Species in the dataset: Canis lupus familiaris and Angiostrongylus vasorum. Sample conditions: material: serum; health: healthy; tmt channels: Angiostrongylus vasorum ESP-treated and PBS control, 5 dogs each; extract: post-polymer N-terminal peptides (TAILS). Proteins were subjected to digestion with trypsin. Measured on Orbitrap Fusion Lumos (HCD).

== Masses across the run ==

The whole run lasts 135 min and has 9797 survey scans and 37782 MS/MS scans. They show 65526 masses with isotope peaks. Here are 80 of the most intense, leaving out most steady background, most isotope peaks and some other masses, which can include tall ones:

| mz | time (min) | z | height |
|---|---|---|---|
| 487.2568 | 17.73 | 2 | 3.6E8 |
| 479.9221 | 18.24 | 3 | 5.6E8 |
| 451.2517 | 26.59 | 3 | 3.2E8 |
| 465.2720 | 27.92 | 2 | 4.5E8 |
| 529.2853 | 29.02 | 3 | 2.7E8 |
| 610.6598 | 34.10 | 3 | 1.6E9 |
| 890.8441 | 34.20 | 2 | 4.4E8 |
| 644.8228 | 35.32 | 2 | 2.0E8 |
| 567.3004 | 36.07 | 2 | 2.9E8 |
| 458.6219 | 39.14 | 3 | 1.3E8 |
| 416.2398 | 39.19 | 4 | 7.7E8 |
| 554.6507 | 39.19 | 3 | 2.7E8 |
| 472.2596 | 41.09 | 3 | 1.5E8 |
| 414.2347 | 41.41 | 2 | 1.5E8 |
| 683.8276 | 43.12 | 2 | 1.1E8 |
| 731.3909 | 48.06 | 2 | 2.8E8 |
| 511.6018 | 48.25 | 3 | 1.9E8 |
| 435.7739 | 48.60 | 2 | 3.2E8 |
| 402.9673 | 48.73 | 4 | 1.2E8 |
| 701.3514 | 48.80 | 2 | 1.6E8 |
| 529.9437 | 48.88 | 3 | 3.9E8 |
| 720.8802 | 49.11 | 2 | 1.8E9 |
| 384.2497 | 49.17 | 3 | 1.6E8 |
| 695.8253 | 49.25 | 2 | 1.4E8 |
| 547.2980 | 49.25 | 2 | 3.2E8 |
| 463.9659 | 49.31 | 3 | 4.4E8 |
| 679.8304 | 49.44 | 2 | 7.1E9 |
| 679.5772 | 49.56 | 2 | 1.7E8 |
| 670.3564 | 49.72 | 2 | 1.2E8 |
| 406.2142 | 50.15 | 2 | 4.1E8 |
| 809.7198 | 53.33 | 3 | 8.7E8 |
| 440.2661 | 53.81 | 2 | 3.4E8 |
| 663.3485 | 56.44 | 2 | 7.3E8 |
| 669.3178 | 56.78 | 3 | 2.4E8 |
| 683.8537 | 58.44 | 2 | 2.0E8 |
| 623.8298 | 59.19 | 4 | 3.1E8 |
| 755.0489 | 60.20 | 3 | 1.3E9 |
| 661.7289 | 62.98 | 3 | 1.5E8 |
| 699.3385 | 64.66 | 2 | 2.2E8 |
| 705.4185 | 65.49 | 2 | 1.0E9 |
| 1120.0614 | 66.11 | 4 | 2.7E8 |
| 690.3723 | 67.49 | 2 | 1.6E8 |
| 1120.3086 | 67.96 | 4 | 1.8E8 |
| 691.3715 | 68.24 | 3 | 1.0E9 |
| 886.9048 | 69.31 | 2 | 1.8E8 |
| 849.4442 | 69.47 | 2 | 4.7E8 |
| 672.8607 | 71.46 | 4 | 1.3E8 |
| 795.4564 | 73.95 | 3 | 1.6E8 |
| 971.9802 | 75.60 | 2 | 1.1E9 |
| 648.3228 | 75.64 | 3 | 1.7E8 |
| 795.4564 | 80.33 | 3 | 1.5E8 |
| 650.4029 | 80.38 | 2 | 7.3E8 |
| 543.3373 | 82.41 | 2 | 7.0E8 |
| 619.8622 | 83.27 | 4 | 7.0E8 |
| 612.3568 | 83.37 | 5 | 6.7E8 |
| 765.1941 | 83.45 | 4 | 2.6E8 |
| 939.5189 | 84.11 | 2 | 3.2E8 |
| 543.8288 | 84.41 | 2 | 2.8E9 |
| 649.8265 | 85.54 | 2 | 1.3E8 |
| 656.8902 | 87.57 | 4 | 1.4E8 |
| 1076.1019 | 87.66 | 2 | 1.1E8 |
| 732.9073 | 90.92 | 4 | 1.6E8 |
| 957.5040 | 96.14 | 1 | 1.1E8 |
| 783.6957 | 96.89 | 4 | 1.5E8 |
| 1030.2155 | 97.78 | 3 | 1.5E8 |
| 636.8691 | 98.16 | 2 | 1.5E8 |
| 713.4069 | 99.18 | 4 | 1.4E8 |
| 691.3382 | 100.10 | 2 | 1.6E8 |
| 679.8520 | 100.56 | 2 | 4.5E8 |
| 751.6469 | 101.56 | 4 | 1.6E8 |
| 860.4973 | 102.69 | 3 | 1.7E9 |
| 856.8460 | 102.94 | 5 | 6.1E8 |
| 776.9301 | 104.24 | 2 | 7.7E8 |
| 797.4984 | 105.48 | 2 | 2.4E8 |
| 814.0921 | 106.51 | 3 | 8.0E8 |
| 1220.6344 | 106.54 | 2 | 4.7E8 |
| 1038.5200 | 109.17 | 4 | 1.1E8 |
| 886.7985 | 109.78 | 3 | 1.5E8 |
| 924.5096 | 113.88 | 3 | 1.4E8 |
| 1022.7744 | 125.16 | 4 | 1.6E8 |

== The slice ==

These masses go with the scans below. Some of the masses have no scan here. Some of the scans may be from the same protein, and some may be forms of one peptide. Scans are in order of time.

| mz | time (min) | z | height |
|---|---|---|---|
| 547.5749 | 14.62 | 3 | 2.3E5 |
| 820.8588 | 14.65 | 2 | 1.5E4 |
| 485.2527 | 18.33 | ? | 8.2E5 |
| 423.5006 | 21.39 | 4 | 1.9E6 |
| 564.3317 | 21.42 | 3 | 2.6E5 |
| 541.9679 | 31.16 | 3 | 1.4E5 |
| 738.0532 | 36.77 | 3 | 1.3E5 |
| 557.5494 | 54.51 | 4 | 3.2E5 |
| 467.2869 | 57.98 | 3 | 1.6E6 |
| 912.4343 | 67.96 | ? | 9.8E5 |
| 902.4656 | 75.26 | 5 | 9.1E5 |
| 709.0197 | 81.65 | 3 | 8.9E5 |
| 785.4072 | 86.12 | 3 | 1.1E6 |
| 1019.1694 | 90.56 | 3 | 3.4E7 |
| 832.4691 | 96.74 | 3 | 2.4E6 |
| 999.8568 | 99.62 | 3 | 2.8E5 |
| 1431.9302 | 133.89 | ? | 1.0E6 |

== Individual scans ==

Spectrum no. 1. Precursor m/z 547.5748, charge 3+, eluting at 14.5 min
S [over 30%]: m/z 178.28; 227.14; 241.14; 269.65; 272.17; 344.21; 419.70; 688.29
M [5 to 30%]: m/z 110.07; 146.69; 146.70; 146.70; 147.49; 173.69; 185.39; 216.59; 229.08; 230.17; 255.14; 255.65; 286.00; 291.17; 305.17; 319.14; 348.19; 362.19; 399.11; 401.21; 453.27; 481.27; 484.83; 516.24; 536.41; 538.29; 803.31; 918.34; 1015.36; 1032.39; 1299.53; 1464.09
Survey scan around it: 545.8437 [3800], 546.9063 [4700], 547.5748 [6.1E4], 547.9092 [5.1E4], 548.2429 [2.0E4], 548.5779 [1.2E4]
Peaks accounted for: imm H (110.07), intact tag (230.17), b2++ (241.14), y2-NH3 (255.14), b3++ (269.65), y2 (272.17), b4++ (305.17), b1 (344.21), b5++ (362.19), y3 (401.21), b6++ (419.70), a2 (453.27), b2 (481.27), y4 (516.24), b3 (538.29), y6 (688.29), y7 (803.31), y8 (918.34), y9-NH3 (1015.36), y9 (1032.39)
Candidate: [+229.1629]-NHGANDDGDDEPR, probability 0.99

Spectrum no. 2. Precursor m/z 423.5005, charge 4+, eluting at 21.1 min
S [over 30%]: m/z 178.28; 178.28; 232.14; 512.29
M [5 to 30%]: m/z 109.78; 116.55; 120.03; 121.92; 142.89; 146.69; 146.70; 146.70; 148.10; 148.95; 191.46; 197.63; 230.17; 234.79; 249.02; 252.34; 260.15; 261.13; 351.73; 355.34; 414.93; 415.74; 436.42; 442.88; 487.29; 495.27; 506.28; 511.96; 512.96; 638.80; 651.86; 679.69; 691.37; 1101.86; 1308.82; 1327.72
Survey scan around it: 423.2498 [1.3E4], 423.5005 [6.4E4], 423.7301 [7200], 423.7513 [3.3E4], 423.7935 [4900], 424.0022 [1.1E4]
Peaks accounted for: none
Candidate: unknown

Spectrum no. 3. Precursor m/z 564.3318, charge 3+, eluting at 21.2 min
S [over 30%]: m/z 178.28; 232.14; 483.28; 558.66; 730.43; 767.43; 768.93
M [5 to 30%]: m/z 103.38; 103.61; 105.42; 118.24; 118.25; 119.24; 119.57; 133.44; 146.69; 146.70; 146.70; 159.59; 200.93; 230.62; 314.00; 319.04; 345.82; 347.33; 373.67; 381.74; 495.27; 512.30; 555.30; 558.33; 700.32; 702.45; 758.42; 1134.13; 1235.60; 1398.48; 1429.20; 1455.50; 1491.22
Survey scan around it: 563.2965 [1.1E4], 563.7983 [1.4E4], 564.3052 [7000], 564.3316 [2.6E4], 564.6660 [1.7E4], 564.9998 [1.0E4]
Peaks accounted for: none
Candidate: not identified

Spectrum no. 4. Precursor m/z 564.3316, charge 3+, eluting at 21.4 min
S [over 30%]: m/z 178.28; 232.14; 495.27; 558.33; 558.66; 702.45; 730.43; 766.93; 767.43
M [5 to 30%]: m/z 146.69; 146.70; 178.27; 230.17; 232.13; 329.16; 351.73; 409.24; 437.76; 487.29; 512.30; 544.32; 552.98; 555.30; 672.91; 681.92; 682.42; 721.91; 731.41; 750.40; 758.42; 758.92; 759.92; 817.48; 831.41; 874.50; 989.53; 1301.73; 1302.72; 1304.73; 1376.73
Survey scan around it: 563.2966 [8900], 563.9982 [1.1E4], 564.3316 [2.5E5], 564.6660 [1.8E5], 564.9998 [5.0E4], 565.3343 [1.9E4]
Peaks accounted for: intact tag (230.17), y2 (232.14), y3-NH3 (329.16), b2++ (351.73), b3++ (409.24), b4++ (437.76), y7++ (495.27), parent-H2O+++ (558.33), parent-NH3+++ (558.66), b2 (702.45), b7-NH3++ (721.91), b7++ (730.43), b3 (817.48), b4 (874.50), y7 (989.53)
Candidate: [+229.1629]-K[+229.1629]DN[+0.9840]GK[+229.1629]NNGR, probability 0.90 or [+229.1629]-K[+229.1629]DNGK[+229.1629]NN[+0.9840]GR, probability 0.05

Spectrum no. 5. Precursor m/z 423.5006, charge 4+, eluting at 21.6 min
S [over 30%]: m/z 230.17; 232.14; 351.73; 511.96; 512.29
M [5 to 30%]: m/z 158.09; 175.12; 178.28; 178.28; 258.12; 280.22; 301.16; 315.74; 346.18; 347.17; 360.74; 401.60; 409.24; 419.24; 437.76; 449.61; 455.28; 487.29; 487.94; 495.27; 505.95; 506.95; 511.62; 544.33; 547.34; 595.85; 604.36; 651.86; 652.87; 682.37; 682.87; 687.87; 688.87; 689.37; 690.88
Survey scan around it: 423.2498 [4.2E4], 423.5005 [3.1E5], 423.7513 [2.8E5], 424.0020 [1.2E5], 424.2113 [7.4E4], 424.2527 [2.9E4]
Same neutral mass as scan 4, in a different charge state and at about the same time. The peaks in common include that scan's b2++, b3++, b4++, y2 and y7++.
Peaks accounted for: y1-NH3 (158.09), y1 (175.12), intact tag (230.17), y2 (232.14), y3 (346.18), b2++ (351.73), b3++ (409.24), parent-NH3++++ (419.24), b4++ (437.76), b7+++ (487.29), y7++ (495.27)
Candidate: [+229.1629]-K[+229.1629]DN[+0.9840]GK[+229.1629]NNGR, probability 0.85 or [+229.1629]-K[+229.1629]DNGK[+229.1629]NN[+0.9840]GR, probability 0.10

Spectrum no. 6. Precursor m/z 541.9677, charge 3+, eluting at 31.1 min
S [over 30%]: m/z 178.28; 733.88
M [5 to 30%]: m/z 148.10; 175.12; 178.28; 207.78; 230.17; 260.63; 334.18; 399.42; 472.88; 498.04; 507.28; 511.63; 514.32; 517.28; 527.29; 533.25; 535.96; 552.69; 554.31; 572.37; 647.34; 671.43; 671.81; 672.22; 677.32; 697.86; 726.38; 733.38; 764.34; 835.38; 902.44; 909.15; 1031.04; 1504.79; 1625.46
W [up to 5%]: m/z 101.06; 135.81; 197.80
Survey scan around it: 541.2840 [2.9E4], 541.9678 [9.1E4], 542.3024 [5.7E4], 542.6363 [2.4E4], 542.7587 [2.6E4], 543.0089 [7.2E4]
Peaks accounted for: y1 (175.12), intact tag (230.17), b3 (517.28), parent-H2O+++ (535.96), y8++ (554.31), y3-NH3 (572.37), y10++ (647.34), y4-NH3 (671.43), b4 (677.32), b5 (764.34), b6 (835.38)
Candidate: [+229.1629]-TGEC[+57.0215]SATVGK[+229.1629]R, probability 0.99

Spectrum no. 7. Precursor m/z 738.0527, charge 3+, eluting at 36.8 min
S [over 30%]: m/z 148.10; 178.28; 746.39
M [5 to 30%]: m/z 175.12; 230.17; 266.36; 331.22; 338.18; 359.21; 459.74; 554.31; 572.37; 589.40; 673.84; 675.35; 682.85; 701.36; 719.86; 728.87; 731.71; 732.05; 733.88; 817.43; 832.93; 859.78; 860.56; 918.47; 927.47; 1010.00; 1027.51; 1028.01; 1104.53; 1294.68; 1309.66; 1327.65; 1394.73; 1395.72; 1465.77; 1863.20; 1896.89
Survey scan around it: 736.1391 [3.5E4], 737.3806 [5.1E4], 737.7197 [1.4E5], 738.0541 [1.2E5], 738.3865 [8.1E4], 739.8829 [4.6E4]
Peaks accounted for: y1 (175.12), intact tag (230.17), a1 (331.22), b1 (359.21), y8++ (554.31), y3-NH3 (572.37), y3 (589.40), b4 (675.35), parent-H2O+++ (731.71), parent-NH3+++ (732.05), b5 (746.39), b6 (817.43), y14++ (832.93), y6 (860.56), b7 (918.47), b16-H2O++ (1010.00), b9 (1104.53), y11 (1394.73), y12 (1465.77)
Candidate: [+229.1629]-ESTQAATGEC[+57.0215]SATVGK[+229.1629]R as its M+1 isotope, probability 0.99

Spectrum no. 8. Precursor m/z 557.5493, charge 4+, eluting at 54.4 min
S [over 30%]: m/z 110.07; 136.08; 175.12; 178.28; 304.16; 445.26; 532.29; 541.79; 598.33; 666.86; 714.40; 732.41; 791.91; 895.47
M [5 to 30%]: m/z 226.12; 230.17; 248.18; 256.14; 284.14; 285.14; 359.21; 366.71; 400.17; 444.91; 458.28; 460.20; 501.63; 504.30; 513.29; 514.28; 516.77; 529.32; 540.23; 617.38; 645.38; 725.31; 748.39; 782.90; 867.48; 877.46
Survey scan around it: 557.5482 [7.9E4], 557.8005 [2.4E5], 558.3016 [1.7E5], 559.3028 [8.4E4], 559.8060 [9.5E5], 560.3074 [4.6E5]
Peaks accounted for: imm H (110.07), imm Y (136.08), y1 (175.12), intact tag (230.17), y2 (304.16), y8+++ (444.91), b2 (445.26), b9+++ (501.63), a3 (504.30), b3-H2O (514.28), b7++ (516.77), b3 (532.29), y6++ (541.79), y7++ (598.33), a4 (617.38), b4 (645.38), y8++ (666.86), b5-H2O (714.40), y5 (725.31), b5 (732.41), y9++ (748.39), y10-H2O++ (782.90), y10++ (791.91), a6 (867.48), b6-H2O (877.46), b6 (895.47)
Candidate: [+229.1629]-SQSISYHLK[+229.1629]YEEER, probability 0.99

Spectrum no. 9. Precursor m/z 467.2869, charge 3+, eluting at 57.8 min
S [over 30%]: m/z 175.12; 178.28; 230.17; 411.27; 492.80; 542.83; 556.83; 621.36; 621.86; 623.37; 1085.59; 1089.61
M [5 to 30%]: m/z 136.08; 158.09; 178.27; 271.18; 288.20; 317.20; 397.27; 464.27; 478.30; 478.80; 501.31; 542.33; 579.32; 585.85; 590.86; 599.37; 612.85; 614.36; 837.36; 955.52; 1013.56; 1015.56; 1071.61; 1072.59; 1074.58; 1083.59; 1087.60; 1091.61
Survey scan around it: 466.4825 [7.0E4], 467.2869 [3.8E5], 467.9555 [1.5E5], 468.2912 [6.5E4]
Peaks accounted for: imm Y (136.08), y1-NH3 (158.09), y1 (175.12), intact tag (230.17), y2-NH3 (271.18), y2 (288.20), b1 (317.20), b3++ (411.27), b2 (464.27), b4++ (492.80), y6++ (542.33), b5++ (556.83), y4 (579.32)
Candidate: [+229.1629]-SFK[+229.1629]YQIR, probability 0.99

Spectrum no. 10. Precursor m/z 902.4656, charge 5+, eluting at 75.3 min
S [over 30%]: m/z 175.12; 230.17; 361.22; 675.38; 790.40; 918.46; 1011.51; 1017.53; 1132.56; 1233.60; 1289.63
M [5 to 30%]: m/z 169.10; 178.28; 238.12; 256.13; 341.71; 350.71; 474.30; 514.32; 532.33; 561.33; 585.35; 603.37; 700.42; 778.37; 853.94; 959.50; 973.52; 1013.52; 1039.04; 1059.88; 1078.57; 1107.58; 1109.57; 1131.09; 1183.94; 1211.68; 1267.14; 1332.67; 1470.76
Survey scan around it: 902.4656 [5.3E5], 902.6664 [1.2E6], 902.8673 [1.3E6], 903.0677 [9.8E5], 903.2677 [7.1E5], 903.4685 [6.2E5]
Peaks accounted for: int PA (169.10), y1 (175.12), intact tag (230.17), int SPA-H2O (238.12), int SPA (256.13), y3 (361.22), y4 (474.30), int SSK[+229.1629]-H2O (514.32), int SSK[+229.1629] (532.33), y5 (561.33), int ASSK[+229.1629] (603.37), y6 (675.38), int PASSK[+229.1629] (700.42), y7 (790.40), y8 (918.46), b8 (959.50), y24+++ (1013.52), y9 (1017.53), y18++ (1131.09), y10 (1132.56), y29+++ (1183.94), y11 (1233.60), y12 (1332.67), b13 (1470.76)
Candidate: GDSPASSK[+229.1629]PVSIDYRTEIDK[+229.1629]PSQMQVTDVQDNSISVR, probability 0.90

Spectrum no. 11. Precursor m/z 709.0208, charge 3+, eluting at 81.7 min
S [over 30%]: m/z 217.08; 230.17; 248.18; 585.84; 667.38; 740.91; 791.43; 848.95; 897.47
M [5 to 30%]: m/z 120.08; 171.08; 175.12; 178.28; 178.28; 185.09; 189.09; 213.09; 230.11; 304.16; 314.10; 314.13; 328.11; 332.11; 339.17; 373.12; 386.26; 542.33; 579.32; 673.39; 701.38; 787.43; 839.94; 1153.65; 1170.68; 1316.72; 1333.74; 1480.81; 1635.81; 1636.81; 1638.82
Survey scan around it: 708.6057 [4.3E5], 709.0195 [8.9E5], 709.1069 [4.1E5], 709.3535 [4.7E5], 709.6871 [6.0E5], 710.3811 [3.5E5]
Relative to scan 9, the neutral mass is about 725.20 Da heavier. The peaks in common include that scan's y1, y4 and y6++.
Peaks accounted for: imm F (120.08), y1 (175.12), int DP-CO (185.09), a2 (189.09), int DP (213.09), b2 (217.08), intact tag (230.17), b3-H2O (314.10), int PDT (314.13), int DDP (328.11), b3 (332.11), y6++ (542.33), y4 (579.32), y7++ (585.84), y8++ (667.38), y9++ (740.91), y10++ (791.43), y11-H2O++ (839.94), y11++ (848.95), y12++ (897.47), y7-NH3 (1153.65), y7 (1170.68), y8-NH3 (1316.72), y8 (1333.74), y9 (1480.81)
Candidate: TDDPDTFYSFK[+229.1629]YQIR, probability 0.99

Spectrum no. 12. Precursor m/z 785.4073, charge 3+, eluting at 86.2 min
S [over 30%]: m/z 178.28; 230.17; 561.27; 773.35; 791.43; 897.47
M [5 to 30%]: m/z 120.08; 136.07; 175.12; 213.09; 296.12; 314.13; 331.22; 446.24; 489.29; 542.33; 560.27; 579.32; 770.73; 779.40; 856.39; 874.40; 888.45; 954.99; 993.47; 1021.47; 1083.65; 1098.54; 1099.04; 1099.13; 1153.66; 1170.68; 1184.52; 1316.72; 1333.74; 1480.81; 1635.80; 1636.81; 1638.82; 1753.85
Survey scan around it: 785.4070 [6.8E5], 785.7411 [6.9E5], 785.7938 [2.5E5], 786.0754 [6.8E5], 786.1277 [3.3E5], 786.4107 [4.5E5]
Relative to scan 11, the neutral mass is about 229.16 Da heavier. The peaks in common include that scan's y1, y4, y6++, y7, y8, y9, y10++ and y12++. Moved by the same mass: that scan's b2 to 446.24, b3 to 561.27.
Peaks accounted for: imm F (120.08), imm Y (136.07), y1 (175.12), int DP (213.09), intact tag (230.17), int PDT-H2O (296.12), int PDT (314.13), b1 (331.22), b2 (446.24), y6++ (542.33), b3 (561.27), y4 (579.32), b5 (773.35), parent-H2O+++ (779.40), y10++ (791.43), b6-H2O (856.39), b6 (874.40), b11++ (888.45), y12++ (897.47), y13++ (954.99), a7 (993.47), b7 (1021.47), y6 (1083.65), y7-NH3 (1153.66), y7 (1170.68), b8 (1184.52), y8-NH3 (1316.72), y8 (1333.74), y9 (1480.81)
Candidate: [+229.1629]-TDDPDTFYSFK[+229.1629]YQIR, probability 0.99

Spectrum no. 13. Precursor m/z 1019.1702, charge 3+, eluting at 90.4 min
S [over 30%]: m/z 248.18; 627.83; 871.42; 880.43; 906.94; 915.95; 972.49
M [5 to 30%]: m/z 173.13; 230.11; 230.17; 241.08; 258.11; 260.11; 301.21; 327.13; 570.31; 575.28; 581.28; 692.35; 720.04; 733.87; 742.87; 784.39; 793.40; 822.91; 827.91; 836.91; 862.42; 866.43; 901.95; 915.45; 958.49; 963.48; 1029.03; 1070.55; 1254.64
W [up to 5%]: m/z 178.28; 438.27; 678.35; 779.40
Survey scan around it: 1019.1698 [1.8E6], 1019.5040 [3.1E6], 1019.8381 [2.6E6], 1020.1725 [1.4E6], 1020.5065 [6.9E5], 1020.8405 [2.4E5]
Peaks accounted for: intact tag (230.17), b1 (301.21), b10++ (692.35), b11-H2O++ (733.87), b11++ (742.87), y11-NH3++ (827.91), y5 (862.42)
Candidate: [+229.1629]-ASLVPM[+15.9949]EHC[+57.0215]ITRFFEEC[+57.0215]DPNK[+229.1629] as its M+1 isotope, probability 0.30

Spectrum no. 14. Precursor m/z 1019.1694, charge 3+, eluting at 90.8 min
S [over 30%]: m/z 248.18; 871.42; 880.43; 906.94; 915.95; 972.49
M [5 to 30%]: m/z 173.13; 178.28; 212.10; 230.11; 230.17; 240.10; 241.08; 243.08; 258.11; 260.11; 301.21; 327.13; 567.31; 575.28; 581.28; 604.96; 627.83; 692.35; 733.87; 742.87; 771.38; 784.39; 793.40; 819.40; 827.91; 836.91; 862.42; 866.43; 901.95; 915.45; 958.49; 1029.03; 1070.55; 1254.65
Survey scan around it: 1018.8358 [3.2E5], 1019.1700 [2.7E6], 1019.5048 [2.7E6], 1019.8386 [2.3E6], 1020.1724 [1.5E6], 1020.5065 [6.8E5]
Peaks accounted for: intact tag (230.17), b1 (301.21), b10++ (692.35), b11-H2O++ (733.87), b11++ (742.87), y11-NH3++ (827.91), y5 (862.42)
Candidate: [+229.1629]-ASLVPM[+15.9949]EHC[+57.0215]ITRFFEEC[+57.0215]DPNK[+229.1629] as its M+1 isotope, probability 0.30

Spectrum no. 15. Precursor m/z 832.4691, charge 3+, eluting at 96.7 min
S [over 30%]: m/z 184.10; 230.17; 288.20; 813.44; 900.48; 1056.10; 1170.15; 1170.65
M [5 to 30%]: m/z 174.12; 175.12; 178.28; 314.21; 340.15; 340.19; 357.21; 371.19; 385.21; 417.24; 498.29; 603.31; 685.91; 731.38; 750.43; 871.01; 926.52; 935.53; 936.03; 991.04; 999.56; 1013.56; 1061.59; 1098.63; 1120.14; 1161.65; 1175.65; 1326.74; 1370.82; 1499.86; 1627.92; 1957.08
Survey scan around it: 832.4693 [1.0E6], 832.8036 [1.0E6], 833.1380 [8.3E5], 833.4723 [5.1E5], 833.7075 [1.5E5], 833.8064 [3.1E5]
Peaks accounted for: intact tag (230.17), a4 (357.21), b4 (385.21), y17++ (1056.10), y12 (1627.92)
Candidate: GDIVTVVSPALLDRETLENPK[+229.1629], probability 0.50 or [+229.1629]-VNALPASGRLDAATLAAMNRPR as its M+1 isotope, probability 0.15

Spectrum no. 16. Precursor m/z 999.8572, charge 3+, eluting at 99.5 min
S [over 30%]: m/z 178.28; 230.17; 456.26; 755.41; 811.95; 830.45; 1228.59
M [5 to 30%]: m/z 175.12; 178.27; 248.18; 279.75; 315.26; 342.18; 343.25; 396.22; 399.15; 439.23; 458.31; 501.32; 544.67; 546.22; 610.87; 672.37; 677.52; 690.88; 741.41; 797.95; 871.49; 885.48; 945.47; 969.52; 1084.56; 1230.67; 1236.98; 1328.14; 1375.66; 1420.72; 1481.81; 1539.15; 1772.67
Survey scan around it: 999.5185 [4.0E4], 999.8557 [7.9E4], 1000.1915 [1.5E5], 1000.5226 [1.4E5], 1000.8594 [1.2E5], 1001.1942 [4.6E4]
Peaks accounted for: y1 (175.12), intact tag (230.17), a1 (315.26), y3-NH3 (342.18), b1 (343.25), int PGED (399.15), y4-NH3 (439.23), y4 (456.26), b3 (501.32), int PGEDF (546.22), b7++ (610.87), b8++ (690.88), b9++ (755.41), b10++ (811.95), y7 (830.45), b11++ (885.48), y8 (945.47), b15++ (1084.56), y11 (1228.59), y21++ (1328.14), y12 (1375.66)
Candidate: [+229.1629]-IASFSQK[+229.1629]C[+57.0215]ELFPGEDFVQPPSR, probability 0.99

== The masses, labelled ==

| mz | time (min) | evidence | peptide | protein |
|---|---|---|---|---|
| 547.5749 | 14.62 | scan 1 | [+229.1629]-NHGANDDGDDEPR | SPARCL1 |
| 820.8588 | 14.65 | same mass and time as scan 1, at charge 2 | [+229.1629]-NHGANDDGDDEPR | SPARCL1 |
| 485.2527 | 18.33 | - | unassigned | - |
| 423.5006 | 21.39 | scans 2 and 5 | [+229.1629]-K[+229.1629]DN[+0.9840]GK[+229.1629]NNGR (site uncertain) | Thiol proteinase inhibitor (A0A8C0SVC3) |
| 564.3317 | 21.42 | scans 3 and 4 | [+229.1629]-K[+229.1629]DN[+0.9840]GK[+229.1629]NNGR (site uncertain) | Thiol proteinase inhibitor (A0A8C0SVC3) |
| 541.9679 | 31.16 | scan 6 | [+229.1629]-TGEC[+57.0215]SATVGK[+229.1629]R | Thiol proteinase inhibitor (A0A8C0SVC3) |
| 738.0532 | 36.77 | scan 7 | [+229.1629]-ESTQAATGEC[+57.0215]SATVGK[+229.1629]R as its M+1 isotope | Thiol proteinase inhibitor (A0A8C0SVC3) |
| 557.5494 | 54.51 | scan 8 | [+229.1629]-SQSISYHLK[+229.1629]YEEER | SPARCL1 |
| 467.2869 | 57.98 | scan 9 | [+229.1629]-SFK[+229.1629]YQIR | Thiol proteinase inhibitor (A0A8C0SVC3) |
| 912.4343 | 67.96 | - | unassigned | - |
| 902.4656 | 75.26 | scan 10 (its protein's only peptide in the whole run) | GDSPASSK[+229.1629]PVSIDYRTEIDK[+229.1629]PSQMQVTDVQDNSISVR | FN1 (rests on one peptide) |
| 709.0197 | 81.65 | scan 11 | TDDPDTFYSFK[+229.1629]YQIR | Thiol proteinase inhibitor (A0A8C0SVC3) |
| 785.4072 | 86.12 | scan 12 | [+229.1629]-TDDPDTFYSFK[+229.1629]YQIR | Thiol proteinase inhibitor (A0A8C0SVC3) |
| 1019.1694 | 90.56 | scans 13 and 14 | [+229.1629]-ASLVPM[+15.9949]EHC[+57.0215]ITRFFEEC[+57.0215]DPNK[+229.1629] as its M+1 isotope (only a guess) | SPARCL1, if the peptide is right |
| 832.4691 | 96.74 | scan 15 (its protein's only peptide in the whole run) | GDIVTVVSPALLDRETLENPK[+229.1629] (uncertain) | CDH13, if the peptide is right (rests on one peptide) |
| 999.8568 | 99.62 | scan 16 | [+229.1629]-IASFSQK[+229.1629]C[+57.0215]ELFPGEDFVQPPSR | Thiol proteinase inhibitor (A0A8C0SVC3) |
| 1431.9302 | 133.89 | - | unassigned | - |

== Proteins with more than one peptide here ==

- Scans 1 and 8: 2 peptides of SPARC (SPARCL1, A0A8P0PH25, Canis lupus). These scans cover residues 357-369 and 390-403 of its 682 residues. Scans 13 and 14 may belong here too.
- Scans 4, 5, 6, 7, 9, 11, 12 and 16: 6 peptides of Thiol proteinase inhibitor (A0A8C0SVC3, Canis lupus). These scans cover residues 65-79, 98-114, 241-262 and 517-525 of its 650 residues.